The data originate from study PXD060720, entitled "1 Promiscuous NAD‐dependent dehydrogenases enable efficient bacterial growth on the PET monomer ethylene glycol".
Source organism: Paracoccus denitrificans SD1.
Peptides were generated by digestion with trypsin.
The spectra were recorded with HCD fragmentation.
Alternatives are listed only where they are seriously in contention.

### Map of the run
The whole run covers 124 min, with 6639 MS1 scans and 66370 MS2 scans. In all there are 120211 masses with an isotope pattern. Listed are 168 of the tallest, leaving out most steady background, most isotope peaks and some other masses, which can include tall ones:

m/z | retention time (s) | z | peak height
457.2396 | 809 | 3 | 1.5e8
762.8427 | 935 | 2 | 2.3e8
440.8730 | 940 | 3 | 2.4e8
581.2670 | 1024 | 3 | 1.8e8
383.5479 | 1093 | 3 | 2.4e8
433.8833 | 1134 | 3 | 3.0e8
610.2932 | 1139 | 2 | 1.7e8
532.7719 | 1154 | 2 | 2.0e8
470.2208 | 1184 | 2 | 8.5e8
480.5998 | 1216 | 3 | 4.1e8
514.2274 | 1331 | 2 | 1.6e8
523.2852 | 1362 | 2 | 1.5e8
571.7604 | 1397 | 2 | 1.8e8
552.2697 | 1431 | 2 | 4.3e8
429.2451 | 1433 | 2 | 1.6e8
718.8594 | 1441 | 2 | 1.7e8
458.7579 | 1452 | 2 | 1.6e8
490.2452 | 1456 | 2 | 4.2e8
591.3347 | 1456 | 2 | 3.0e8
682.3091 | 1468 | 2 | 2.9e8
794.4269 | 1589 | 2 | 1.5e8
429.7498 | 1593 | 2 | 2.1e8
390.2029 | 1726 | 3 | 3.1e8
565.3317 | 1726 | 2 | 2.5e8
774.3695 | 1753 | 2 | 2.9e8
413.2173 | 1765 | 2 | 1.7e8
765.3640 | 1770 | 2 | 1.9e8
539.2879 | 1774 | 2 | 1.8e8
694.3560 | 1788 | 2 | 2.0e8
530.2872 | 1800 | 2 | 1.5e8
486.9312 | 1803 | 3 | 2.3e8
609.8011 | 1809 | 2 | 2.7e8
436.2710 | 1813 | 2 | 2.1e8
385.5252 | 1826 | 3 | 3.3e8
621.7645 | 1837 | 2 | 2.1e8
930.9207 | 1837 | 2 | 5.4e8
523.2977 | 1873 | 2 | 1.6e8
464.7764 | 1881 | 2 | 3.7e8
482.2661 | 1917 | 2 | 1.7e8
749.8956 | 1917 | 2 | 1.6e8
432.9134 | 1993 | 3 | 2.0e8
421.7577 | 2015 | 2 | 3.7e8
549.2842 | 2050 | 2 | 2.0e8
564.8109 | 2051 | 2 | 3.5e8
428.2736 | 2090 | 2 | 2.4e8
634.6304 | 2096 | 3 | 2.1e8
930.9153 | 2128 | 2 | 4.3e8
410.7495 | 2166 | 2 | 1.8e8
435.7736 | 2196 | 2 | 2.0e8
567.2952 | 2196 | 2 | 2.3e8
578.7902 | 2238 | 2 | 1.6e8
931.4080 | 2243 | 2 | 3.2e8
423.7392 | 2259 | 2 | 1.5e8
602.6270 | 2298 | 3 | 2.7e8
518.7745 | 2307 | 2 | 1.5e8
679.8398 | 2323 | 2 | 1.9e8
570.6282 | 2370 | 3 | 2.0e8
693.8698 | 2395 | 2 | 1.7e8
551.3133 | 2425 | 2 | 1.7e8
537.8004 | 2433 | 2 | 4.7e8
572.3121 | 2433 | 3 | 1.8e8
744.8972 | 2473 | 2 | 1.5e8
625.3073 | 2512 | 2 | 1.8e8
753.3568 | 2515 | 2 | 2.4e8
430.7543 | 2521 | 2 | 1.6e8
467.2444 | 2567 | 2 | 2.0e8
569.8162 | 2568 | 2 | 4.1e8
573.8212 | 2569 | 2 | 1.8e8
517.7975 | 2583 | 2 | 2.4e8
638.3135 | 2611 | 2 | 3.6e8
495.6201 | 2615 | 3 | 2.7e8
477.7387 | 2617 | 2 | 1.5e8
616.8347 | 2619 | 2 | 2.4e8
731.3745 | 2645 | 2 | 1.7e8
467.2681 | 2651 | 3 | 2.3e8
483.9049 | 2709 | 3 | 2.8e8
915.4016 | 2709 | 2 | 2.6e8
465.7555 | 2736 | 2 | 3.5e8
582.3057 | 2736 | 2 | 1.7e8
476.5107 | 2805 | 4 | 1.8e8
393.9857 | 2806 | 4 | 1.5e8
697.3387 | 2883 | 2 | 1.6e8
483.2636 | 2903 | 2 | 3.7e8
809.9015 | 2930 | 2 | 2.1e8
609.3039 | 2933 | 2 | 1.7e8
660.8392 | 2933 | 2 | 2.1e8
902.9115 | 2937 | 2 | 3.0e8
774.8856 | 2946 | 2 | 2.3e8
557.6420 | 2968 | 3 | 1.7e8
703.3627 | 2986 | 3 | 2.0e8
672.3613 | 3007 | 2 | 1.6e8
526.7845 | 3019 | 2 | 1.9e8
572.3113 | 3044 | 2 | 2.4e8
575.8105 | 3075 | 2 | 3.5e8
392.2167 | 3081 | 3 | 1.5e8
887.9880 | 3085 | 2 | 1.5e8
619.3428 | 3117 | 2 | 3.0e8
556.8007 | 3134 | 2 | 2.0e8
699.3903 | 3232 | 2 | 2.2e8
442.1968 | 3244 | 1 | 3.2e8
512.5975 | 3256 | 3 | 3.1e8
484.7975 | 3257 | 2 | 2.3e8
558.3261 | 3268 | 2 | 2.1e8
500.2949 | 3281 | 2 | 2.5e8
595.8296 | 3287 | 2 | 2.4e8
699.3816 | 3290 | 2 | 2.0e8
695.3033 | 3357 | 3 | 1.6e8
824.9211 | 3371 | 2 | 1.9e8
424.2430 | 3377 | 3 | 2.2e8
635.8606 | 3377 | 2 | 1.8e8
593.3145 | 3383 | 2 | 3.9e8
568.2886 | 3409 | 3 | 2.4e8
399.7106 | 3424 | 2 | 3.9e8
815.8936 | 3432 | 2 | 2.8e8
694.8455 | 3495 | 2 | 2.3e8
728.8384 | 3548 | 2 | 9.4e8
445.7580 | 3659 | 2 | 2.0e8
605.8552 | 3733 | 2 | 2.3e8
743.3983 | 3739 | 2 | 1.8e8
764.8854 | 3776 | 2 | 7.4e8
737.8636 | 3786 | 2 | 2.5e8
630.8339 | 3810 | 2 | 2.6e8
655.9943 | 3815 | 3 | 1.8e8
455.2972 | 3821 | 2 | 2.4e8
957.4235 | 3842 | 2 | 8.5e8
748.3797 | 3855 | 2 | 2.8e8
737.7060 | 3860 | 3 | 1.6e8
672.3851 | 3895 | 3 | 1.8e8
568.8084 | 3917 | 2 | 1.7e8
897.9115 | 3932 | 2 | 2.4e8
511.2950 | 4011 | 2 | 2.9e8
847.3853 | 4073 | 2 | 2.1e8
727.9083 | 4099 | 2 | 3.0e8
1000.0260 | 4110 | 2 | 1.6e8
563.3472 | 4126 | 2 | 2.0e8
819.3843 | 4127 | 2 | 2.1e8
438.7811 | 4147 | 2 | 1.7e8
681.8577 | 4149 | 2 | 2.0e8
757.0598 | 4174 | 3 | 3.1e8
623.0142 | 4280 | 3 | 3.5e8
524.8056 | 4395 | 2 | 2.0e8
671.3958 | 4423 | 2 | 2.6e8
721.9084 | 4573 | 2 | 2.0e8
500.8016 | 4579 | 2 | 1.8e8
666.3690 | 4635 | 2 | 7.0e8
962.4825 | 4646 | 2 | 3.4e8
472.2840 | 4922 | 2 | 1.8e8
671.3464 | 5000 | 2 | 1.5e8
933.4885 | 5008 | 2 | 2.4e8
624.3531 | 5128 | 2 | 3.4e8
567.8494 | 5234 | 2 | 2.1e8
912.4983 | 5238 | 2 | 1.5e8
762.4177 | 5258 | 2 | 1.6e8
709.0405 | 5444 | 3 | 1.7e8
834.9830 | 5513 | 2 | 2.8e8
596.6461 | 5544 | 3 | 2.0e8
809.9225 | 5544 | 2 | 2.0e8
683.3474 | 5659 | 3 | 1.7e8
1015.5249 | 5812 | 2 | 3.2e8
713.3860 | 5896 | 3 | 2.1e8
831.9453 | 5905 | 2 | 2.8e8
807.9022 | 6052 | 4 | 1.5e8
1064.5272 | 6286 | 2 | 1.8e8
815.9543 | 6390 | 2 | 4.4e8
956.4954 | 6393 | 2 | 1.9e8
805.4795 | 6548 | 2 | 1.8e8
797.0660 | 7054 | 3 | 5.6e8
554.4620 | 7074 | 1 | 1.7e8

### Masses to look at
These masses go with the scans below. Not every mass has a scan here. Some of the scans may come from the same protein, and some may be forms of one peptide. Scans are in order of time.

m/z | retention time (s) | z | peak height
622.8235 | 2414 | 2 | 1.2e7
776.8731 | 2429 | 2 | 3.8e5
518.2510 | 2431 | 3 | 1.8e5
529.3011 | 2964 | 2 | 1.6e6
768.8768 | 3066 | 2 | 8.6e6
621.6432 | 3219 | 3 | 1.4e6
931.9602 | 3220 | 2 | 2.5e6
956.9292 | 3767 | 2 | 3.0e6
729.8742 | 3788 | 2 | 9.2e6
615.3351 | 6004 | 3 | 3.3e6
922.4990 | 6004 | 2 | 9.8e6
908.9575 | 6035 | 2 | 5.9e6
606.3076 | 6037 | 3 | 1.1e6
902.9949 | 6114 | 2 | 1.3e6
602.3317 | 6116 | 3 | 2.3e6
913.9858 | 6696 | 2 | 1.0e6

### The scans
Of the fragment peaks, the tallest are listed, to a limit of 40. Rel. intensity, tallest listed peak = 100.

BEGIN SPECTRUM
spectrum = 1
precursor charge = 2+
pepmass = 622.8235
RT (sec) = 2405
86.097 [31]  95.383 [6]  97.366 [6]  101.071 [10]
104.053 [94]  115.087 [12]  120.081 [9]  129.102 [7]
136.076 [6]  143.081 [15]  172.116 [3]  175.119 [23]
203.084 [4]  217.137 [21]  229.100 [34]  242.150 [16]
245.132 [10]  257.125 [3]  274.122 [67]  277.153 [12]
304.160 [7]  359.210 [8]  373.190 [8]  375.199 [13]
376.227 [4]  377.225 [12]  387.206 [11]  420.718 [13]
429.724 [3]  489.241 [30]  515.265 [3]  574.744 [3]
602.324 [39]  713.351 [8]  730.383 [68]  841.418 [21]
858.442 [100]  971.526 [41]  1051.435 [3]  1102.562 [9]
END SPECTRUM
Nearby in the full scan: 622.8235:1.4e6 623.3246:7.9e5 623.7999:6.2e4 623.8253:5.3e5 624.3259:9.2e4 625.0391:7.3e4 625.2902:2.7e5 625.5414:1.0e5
Top candidate: AAMLQQLNAER - firm, 99%
Labelled peaks: L/I immonium = 86.10; Q immonium = 101.07; M immonium = 104.05; a2+ = 115.09; b2+ = 143.08; y1+ = 175.12; AM internal = 203.08; ML-CO internal = 217.14; LQ internal = 242.15; ML internal = 245.13; QQ internal = 257.13; b3+ = 274.12; y2+ = 304.16; a4+ = 359.21; MLQ internal = 373.19; y3+ = 375.20; b4+ = 387.21; y7-H2O++ = 420.72; y7++ = 429.72; y4+ = 489.24; b5+ = 515.27; y5+ = 602.32; y6-NH3+ = 713.35; y6+ = 730.38; y7-NH3+ = 841.42; y7+ = 858.44; y8+ = 971.53; y9+ = 1102.56

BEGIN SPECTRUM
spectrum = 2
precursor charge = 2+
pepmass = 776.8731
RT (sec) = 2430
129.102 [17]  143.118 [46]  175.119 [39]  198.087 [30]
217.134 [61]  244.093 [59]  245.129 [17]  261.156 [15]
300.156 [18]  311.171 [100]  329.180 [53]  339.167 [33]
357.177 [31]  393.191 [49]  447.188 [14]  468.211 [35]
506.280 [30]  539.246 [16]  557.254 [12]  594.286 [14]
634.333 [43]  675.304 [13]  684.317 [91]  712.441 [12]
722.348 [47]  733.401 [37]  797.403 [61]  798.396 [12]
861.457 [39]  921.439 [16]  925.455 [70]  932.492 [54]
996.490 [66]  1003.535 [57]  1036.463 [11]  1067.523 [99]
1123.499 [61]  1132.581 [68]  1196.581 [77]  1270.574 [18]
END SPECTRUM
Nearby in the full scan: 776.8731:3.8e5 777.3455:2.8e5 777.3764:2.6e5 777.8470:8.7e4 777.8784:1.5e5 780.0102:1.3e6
Top candidate: EGGIEAAQYQIAM(ox)R - firm, 99%
Labelled peaks: y1+ = 175.12; b3+ = 244.09; GIE internal = 300.16; a4+ = 329.18; b4-H2O+ = 339.17; b4+ = 357.18; y3+ = 393.19; b5-H2O+ = 468.21; y4+ = 506.28; b6-H2O+ = 539.25; b6+ = 557.25; y5+ = 634.33; y6-CH4SO+ = 733.40; y6+ = 797.40; y7-CH4SO+ = 861.46; y7+ = 925.46; y8-CH4SO+ = 932.49; y8+ = 996.49; y9-CH4SO+ = 1003.54; y9+ = 1067.52; y10-CH4SO+ = 1132.58; y10+ = 1196.58

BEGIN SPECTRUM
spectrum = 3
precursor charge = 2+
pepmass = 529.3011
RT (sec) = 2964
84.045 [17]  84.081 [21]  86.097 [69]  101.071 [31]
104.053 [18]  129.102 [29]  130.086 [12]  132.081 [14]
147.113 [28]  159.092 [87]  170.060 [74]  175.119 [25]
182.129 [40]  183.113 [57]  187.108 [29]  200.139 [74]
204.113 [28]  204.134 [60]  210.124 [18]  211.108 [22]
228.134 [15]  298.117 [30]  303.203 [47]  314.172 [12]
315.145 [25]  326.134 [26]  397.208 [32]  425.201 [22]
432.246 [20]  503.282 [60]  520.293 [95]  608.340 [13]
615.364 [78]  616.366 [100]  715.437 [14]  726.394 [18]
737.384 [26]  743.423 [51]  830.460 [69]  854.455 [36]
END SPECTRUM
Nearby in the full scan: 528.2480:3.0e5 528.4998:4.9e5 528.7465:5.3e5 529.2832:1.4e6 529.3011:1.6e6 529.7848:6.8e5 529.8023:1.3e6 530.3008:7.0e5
Top candidate: QVDVLAEVGK - good, 90%
Labelled peaks: E-H2O immonium = 84.05; K-NH3 immonium = 84.08; L/I immonium = 86.10; a1+ = 101.07; y1-H2O+ = 129.10; y1-NH3+ = 130.09; y1+ = 147.11; y2-NH3+ = 187.11; a2+ = 200.14; y2+ = 204.13; b2-H2O+ = 210.12; b2-NH3+ = 211.11; b2+ = 228.13; y3+ = 303.20; VDV internal = 314.17; b3-NH3+ = 326.13; b4-NH3+ = 425.20; y4+ = 432.25; y5+ = 503.28; precursor-H2O++ = 520.29; b6-H2O+ = 608.34; y6+ = 616.37; y7+ = 715.44; b7-H2O+ = 737.38; y8+ = 830.46; b8+ = 854.46

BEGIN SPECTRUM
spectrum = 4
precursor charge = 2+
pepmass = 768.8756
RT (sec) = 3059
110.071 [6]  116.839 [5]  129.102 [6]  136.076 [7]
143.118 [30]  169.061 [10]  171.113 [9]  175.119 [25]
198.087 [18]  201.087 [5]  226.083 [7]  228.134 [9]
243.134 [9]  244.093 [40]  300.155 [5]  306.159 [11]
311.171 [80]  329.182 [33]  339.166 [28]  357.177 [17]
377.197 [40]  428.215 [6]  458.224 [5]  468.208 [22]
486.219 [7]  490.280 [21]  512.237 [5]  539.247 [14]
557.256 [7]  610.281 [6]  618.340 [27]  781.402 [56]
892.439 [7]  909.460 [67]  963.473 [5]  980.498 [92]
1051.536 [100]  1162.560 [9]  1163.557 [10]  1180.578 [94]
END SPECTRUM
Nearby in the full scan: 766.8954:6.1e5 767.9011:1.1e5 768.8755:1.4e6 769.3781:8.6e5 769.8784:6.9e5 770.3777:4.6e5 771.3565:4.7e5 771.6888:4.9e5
Against scan 2, the neutral mass is about 16.00 Da lighter. The peaks in common include that scan's b3+, b4+, b6+ and y1+. Moved by the same mass: that scan's y3+ to 377.20, y4+ to 490.28, y5+ to 618.34, y6+ to 781.40, y7+ to 909.46.
Top candidate: EGGIEAAQYQIAMR - firm, 99%
Labelled peaks: Y immonium = 136.08; GI-CO internal = 143.12; b2-H2O+ = 169.06; GI internal = 171.11; y1+ = 175.12; EA internal = 201.09; b3-H2O+ = 226.08; GGI internal = 228.13; IE internal = 243.13; b3+ = 244.09; GIE internal = 300.16; y2+ = 306.16; a4+ = 329.18; b4-H2O+ = 339.17; b4+ = 357.18; y3+ = 377.20; a5+ = 458.22; b5-H2O+ = 468.21; b5+ = 486.22; y4+ = 490.28; b6-H2O+ = 539.25; b6+ = 557.26; b7-H2O+ = 610.28; y5+ = 618.34; y6+ = 781.40; y7-NH3+ = 892.44; y7+ = 909.46; y8-NH3+ = 963.47; y8+ = 980.50; y9+ = 1051.54; y10-H2O+ = 1162.56; y10-NH3+ = 1163.56; y10+ = 1180.58

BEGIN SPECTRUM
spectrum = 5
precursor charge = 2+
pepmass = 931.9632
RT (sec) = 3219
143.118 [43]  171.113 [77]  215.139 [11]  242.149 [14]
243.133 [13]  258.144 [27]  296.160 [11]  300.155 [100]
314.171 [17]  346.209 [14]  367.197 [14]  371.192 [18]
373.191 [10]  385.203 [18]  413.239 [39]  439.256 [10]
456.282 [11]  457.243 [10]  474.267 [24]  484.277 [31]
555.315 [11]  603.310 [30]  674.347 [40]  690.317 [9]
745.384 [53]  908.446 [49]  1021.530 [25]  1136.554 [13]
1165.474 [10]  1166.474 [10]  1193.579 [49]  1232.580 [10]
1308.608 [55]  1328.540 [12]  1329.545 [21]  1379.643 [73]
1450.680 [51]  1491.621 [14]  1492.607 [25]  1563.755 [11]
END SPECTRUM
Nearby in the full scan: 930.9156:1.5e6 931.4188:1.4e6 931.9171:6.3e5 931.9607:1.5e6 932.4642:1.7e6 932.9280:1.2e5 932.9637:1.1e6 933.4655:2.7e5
Top candidate: AVELAADGDLYAAEQQAK - firm, 99%
Labelled peaks: a2+ = 143.12; b2+ = 171.11; EL-CO internal = 215.14; EL internal = 243.13; ELA-H2O internal = 296.16; b3+ = 300.16; ELA internal = 314.17; y3+ = 346.21; LAAD internal = 371.19; b4+ = 413.24; a5+ = 456.28; y4-NH3+ = 457.24; y4+ = 474.27; b5+ = 484.28; b6+ = 555.32; y5+ = 603.31; y6+ = 674.35; y7+ = 745.38; y8+ = 908.45; y9+ = 1021.53; y10+ = 1136.55; y11+ = 1193.58; y12+ = 1308.61; y13+ = 1379.64; y14+ = 1450.68; y15+ = 1563.76

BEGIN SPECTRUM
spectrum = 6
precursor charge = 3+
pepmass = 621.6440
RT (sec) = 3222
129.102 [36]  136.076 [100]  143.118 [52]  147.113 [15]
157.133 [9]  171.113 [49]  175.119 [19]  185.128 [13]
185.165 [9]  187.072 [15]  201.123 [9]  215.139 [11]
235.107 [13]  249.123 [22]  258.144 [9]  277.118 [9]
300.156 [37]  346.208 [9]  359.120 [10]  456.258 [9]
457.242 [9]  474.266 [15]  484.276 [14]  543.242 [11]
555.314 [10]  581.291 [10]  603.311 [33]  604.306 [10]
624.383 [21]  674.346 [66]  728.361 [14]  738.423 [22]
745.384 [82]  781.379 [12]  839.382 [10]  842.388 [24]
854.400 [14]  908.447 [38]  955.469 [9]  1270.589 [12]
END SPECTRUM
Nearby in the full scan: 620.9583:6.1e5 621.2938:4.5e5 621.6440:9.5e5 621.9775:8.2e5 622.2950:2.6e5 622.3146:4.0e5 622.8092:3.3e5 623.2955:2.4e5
Same neutral mass as scan 5, in a different charge state and at about the same time. Shared peaks include that scan's b5+, b6+, y3+, y4+, y5+, y6+, y7+ and y8+.
Top candidate: AVELAADGDLYAAEQQAK - firm, 99%
Labelled peaks: y1-H2O+ = 129.10; Y immonium = 136.08; a2+ = 143.12; y1+ = 147.11; LA-CO internal = 157.13; b2+ = 171.11; LA internal = 185.13; AD internal = 187.07; y2-NH3+ = 201.12; YA internal = 235.11; b3+ = 300.16; y3+ = 346.21; ADGD internal = 359.12; y4-H2O+ = 456.26; y4-NH3+ = 457.24; y4+ = 474.27; b5+ = 484.28; b6+ = 555.31; y5+ = 603.31; y6+ = 674.35; y7-NH3+ = 728.36; y7+ = 745.38; b9+ = 842.39; y8+ = 908.45; b10+ = 955.47

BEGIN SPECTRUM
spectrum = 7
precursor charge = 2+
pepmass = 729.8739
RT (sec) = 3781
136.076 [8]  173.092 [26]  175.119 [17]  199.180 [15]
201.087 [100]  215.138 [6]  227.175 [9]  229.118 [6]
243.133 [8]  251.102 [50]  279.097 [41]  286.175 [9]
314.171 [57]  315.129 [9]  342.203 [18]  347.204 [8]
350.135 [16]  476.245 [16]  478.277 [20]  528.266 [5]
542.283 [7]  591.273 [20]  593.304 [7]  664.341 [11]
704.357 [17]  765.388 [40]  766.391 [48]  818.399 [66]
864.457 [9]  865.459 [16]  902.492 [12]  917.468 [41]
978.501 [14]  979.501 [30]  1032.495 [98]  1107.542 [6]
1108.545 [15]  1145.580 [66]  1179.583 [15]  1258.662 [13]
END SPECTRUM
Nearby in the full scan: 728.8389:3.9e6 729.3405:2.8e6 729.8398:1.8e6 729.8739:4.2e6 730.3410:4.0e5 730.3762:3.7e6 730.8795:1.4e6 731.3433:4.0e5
Top candidate: AEILDVNLDEATR - firm, 99%
Labelled peaks: a2+ = 173.09; y1+ = 175.12; IL-CO internal = 199.18; b2+ = 201.09; EI-CO internal = 215.14; IL internal = 227.18; LD internal = 229.12; EI internal = 243.13; a3+ = 286.18; b3+ = 314.17; ILD internal = 342.20; y3+ = 347.20; y4+ = 476.25; b5+ = 542.28; y5+ = 591.27; y6+ = 704.36; y7+ = 818.40; y8+ = 917.47; y9+ = 1032.50; y10+ = 1145.58; y11+ = 1258.66
Probable co-eluting peptide: DYAENVTADFGVR, charge 2, m/z 728.84; its peaks: b2+ = 279.10; b3+ = 350.14; y4+ = 478.28; y5+ = 593.30; y6+ = 664.34; y7+ = 765.39; y8+ = 864.46; y9+ = 978.50; y10+ = 1107.54

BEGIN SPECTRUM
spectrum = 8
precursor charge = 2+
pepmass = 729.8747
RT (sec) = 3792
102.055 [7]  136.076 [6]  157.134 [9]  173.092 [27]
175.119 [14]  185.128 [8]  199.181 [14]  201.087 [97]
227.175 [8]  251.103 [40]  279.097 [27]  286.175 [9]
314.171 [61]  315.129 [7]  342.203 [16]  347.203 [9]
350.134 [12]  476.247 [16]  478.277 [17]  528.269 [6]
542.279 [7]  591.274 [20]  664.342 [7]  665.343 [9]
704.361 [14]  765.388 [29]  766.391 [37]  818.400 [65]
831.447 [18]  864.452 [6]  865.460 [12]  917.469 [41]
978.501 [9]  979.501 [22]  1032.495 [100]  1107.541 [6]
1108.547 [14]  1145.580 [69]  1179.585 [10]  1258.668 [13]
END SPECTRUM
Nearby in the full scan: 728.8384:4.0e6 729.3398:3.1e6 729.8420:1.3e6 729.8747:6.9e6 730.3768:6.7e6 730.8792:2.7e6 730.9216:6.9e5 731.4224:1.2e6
Same precursor as scan 7 and at about the same time. The peaks in common include that scan's y4+, y5+, y6+, y7+, y8+, y9+, y10+ and y11+.
Top candidate: AEILDVNLDEATR - firm, 99%
Labelled peaks: E immonium = 102.06; a2+ = 173.09; y1+ = 175.12; IL-CO internal = 199.18; b2+ = 201.09; IL internal = 227.18; a3+ = 286.18; b3+ = 314.17; ILD internal = 342.20; y3+ = 347.20; y4+ = 476.25; b5+ = 542.28; y5+ = 591.27; y6+ = 704.36; y7+ = 818.40; y8+ = 917.47; y9+ = 1032.50; y10+ = 1145.58; y11+ = 1258.67
Probable co-eluting peptide: DYAENVTADFGVR, charge 2, m/z 728.84; its peaks: b2+ = 279.10; b3+ = 350.13; y4+ = 478.28; y6+ = 664.34; y7+ = 765.39; y8+ = 864.45; y9+ = 978.50; y10+ = 1107.54

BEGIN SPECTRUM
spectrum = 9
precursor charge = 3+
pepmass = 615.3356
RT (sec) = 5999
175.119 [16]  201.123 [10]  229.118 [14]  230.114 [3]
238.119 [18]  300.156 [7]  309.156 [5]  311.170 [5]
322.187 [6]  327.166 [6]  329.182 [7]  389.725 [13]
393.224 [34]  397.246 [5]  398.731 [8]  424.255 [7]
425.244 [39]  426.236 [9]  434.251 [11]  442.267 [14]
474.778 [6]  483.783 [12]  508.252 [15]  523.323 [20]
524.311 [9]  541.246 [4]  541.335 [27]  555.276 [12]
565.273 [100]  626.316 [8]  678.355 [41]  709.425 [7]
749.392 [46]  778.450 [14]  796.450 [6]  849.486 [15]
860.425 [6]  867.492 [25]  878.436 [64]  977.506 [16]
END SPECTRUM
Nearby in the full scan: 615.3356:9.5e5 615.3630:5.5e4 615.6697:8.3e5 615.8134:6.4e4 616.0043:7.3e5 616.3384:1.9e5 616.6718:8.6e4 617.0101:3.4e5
Top candidate: QTVIVPASAVEALGDAFR - firm, 99%
Labelled peaks: y1+ = 175.12; TV internal = 201.12; VE internal = 229.12; b2+ = 230.11; AVE internal = 300.16; b3-H2O+ = 311.17; y2+ = 322.19; PASA internal = 327.17; b3+ = 329.18; y3+ = 393.22; b4-H2O+ = 424.26; b4-NH3+ = 425.24; PASAV internal = 426.24; b4+ = 442.27; y4+ = 508.25; b5-H2O+ = 523.32; b5-NH3+ = 524.31; b5+ = 541.34; PASAVE internal = 555.28; y5+ = 565.27; y6+ = 678.36; b7+ = 709.43; y7+ = 749.39; b8-H2O+ = 778.45; b8+ = 796.45; b9-H2O+ = 849.49; y8-H2O+ = 860.43; b9+ = 867.49; y8+ = 878.44; y9+ = 977.51

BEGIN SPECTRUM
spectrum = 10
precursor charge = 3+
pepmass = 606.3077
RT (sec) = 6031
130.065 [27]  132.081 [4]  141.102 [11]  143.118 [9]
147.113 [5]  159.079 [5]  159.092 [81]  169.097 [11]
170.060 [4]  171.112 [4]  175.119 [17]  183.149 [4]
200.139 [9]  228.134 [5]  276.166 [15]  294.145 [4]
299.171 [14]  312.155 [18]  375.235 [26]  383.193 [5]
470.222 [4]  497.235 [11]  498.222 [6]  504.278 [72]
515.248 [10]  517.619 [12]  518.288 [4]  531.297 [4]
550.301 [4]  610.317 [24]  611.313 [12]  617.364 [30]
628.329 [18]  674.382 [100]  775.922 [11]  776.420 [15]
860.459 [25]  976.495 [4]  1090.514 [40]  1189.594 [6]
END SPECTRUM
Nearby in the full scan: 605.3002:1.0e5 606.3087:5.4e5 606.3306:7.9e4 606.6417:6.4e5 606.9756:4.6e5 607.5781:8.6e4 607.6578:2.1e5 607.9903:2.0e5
Top candidate: ESLANIVDDWGIEVTR - firm, 99%
Labelled peaks: GI-CO internal = 143.12; W immonium = 159.09; GI internal = 171.11; y1+ = 175.12; NI-CO internal = 200.14; NI internal = 228.13; y2+ = 276.17; LAN internal = 299.17; b3-H2O+ = 312.16; y3+ = 375.24; b4-H2O+ = 383.19; b5-H2O+ = 497.24; b5-NH3+ = 498.22; y4+ = 504.28; b5+ = 515.25; b6-H2O+ = 610.32; y5+ = 617.36; b6+ = 628.33; y6+ = 674.38; y7+ = 860.46; y9+ = 1090.51; y10+ = 1189.59

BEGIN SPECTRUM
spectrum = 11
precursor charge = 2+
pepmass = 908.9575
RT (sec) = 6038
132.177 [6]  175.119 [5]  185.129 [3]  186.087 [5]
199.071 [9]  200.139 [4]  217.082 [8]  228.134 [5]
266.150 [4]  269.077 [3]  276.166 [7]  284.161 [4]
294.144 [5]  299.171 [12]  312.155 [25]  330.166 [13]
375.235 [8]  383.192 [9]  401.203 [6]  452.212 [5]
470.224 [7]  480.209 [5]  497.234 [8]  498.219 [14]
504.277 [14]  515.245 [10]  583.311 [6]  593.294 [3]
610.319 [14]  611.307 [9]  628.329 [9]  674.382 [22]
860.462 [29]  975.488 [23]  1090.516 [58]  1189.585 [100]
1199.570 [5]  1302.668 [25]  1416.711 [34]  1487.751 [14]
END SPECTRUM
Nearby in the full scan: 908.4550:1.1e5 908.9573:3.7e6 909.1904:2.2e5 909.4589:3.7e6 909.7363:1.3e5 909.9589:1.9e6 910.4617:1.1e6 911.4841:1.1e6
The same neutral mass as scan 10, in a different charge state and at about the same time. Shared peaks include that scan's y1+, y2+, y3+, y4+, y6+, y7+, y9+ and y10+.
Top candidate: ESLANIVDDWGIEVTR - firm, 99%
Labelled peaks: y1+ = 175.12; LA internal = 185.13; AN internal = 186.09; b2-H2O+ = 199.07; NI-CO internal = 200.14; b2+ = 217.08; NI internal = 228.13; y2+ = 276.17; LAN internal = 299.17; b3-H2O+ = 312.16; b3+ = 330.17; y3+ = 375.24; b4-H2O+ = 383.19; b4+ = 401.20; b5-H2O+ = 497.23; b5-NH3+ = 498.22; y4+ = 504.28; b5+ = 515.25; b6-H2O+ = 610.32; b6-NH3+ = 611.31; b6+ = 628.33; y6+ = 674.38; y7+ = 860.46; y8+ = 975.49; y9+ = 1090.52; y10+ = 1189.59; y11+ = 1302.67; y12+ = 1416.71; y13+ = 1487.75

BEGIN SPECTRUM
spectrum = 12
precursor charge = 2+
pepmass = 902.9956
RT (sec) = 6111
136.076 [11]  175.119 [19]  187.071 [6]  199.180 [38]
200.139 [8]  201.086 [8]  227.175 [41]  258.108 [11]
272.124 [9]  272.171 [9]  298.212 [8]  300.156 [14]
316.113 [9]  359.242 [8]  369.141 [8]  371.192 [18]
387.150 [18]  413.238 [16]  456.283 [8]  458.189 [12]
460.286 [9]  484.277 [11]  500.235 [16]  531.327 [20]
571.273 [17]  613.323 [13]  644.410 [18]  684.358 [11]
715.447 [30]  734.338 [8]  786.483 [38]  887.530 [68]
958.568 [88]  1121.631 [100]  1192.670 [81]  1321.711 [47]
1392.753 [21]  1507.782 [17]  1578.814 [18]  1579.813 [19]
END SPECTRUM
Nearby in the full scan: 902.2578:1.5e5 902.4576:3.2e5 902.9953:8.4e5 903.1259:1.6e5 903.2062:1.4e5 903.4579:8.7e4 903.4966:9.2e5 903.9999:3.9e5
Top candidate: LLADAEAYATAAIATAIR - firm, 99%
Labelled peaks: Y immonium = 136.08; y1+ = 175.12; AD internal = 187.07; a2+ = 199.18; AE internal = 201.09; b2+ = 227.18; ADA internal = 258.11; AEA internal = 272.12; b3+ = 298.21; LAD internal = 300.16; DAE internal = 316.11; y3+ = 359.24; LADA internal = 371.19; ADAE internal = 387.15; b4+ = 413.24; a5+ = 456.28; y4+ = 460.29; b5+ = 484.28; y5+ = 531.33; b6+ = 613.32; y6+ = 644.41; b7+ = 684.36; y7+ = 715.45; y8+ = 786.48; y9+ = 887.53; y10+ = 958.57; y11+ = 1121.63; y12+ = 1192.67; y13+ = 1321.71; y14+ = 1392.75; y15+ = 1507.78; y16+ = 1578.81; y16+ isotope = 1579.81

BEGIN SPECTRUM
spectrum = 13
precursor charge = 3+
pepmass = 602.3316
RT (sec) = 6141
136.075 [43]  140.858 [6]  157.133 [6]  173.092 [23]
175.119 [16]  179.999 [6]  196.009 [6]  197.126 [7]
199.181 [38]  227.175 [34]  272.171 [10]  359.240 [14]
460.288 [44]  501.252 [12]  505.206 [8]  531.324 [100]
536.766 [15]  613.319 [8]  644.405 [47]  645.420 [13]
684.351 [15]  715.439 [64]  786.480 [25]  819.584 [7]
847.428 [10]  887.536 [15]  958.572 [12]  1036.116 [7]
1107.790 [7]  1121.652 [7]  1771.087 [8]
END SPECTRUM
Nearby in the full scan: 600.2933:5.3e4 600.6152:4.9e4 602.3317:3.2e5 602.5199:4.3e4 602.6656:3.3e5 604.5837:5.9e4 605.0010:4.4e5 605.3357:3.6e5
The same neutral mass as scan 12, in a different charge state. Recurring here: scan 12's y4+, y5+, y6+, y7+, y8+, y9+, y10+ and y11+.
Top candidate: LLADAEAYATAAIATAIR - firm, 99%
Labelled peaks: Y immonium = 136.08; AT internal = 173.09; y1+ = 175.12; a2+ = 199.18; b2+ = 227.18; y3+ = 359.24; y4+ = 460.29; y5+ = 531.32; b6+ = 613.32; y6+ = 644.41; b7+ = 684.35; y7+ = 715.44; y8+ = 786.48; b8+ = 847.43; y9+ = 887.54; y10+ = 958.57; y11+ = 1121.65

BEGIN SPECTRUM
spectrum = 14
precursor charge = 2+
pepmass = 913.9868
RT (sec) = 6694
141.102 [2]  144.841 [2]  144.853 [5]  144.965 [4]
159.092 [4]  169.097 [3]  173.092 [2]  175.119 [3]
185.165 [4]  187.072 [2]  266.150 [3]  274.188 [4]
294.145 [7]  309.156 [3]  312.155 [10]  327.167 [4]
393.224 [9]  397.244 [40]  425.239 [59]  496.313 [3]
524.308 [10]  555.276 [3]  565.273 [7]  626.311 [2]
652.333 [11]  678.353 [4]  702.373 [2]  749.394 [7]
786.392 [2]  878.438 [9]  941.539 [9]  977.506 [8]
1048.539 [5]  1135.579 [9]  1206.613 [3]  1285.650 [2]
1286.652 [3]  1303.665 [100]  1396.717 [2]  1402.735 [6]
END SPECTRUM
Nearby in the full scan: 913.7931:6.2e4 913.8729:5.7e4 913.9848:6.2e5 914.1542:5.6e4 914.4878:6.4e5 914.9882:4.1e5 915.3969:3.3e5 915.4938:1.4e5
Relative to scan 9, this peptide measures about 17.03 Da lighter. Recurring here: scan 9's y1+, y3+, y5+, y6+, y7+, y8+ and y9+. Moved by the same mass: that scan's b3+ to 312.16, b4+ to 425.24, b5+ to 524.31.
Top candidate: (pyro)-QTVIVPASAVEALGDAFR - firm, 99%
Labelled peaks: PA-CO internal = 141.10; PA internal = 169.10; y1+ = 175.12; DA internal = 187.07; b3-H2O+ = 294.15; b3+ = 312.16; PASA internal = 327.17; y3+ = 393.22; a4+ = 397.24; b4+ = 425.24; a5+ = 496.31; b5+ = 524.31; PASAVE internal = 555.28; y5+ = 565.27; y13++ = 652.33; y6+ = 678.35; y7+ = 749.39; y8+ = 878.44; y9+ = 977.51; y10+ = 1048.54; y11+ = 1135.58; y12+ = 1206.61; y13-H2O+ = 1285.65; y13-H2O+ isotope = 1286.65; y13+ = 1303.67; y14+ = 1402.74

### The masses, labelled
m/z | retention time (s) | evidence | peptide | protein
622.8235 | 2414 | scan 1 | AAMLQQLNAER | SPFH domain, Band 7 family protein (A1AY30)
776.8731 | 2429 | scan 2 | EGGIEAAQYQIAM(ox)R | SPFH domain, Band 7 family protein (A1AY30)
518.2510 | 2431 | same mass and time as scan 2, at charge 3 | EGGIEAAQYQIAM(ox)R | SPFH domain, Band 7 family protein (A1AY30)
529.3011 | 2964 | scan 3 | QVDVLAEVGK | SPFH domain, Band 7 family protein (A1AY30)
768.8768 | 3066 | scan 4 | EGGIEAAQYQIAMR | SPFH domain, Band 7 family protein (A1AY30)
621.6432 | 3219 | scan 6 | AVELAADGDLYAAEQQAK | SPFH domain, Band 7 family protein (A1AY30)
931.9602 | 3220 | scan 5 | AVELAADGDLYAAEQQAK | SPFH domain, Band 7 family protein (A1AY30)
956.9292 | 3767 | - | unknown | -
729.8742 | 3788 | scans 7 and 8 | AEILDVNLDEATR | SPFH domain, Band 7 family protein (A1AY30)
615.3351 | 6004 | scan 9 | QTVIVPASAVEALGDAFR | SPFH domain, Band 7 family protein (A1AY30)
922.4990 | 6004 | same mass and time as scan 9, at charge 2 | QTVIVPASAVEALGDAFR | SPFH domain, Band 7 family protein (A1AY30)
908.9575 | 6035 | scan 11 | ESLANIVDDWGIEVTR | SPFH domain, Band 7 family protein (A1AY30)
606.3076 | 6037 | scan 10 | ESLANIVDDWGIEVTR | SPFH domain, Band 7 family protein (A1AY30)
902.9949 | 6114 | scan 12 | LLADAEAYATAAIATAIR | SPFH domain, Band 7 family protein (A1AY30)
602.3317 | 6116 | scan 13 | LLADAEAYATAAIATAIR | SPFH domain, Band 7 family protein (A1AY30)
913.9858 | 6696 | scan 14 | (pyro)-QTVIVPASAVEALGDAFR | SPFH domain, Band 7 family protein (A1AY30)

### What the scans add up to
- Scans 1, 2, 3, 4, 5, 6, 7, 8, 9, 10, 11, 12, 13 and 14: 8 peptides of SPFH domain, Band 7 family protein (Pden_0057, A1AY30). These scans cover residues 151-190, 205-222, 226-267 and 272-289 of its 295 residues.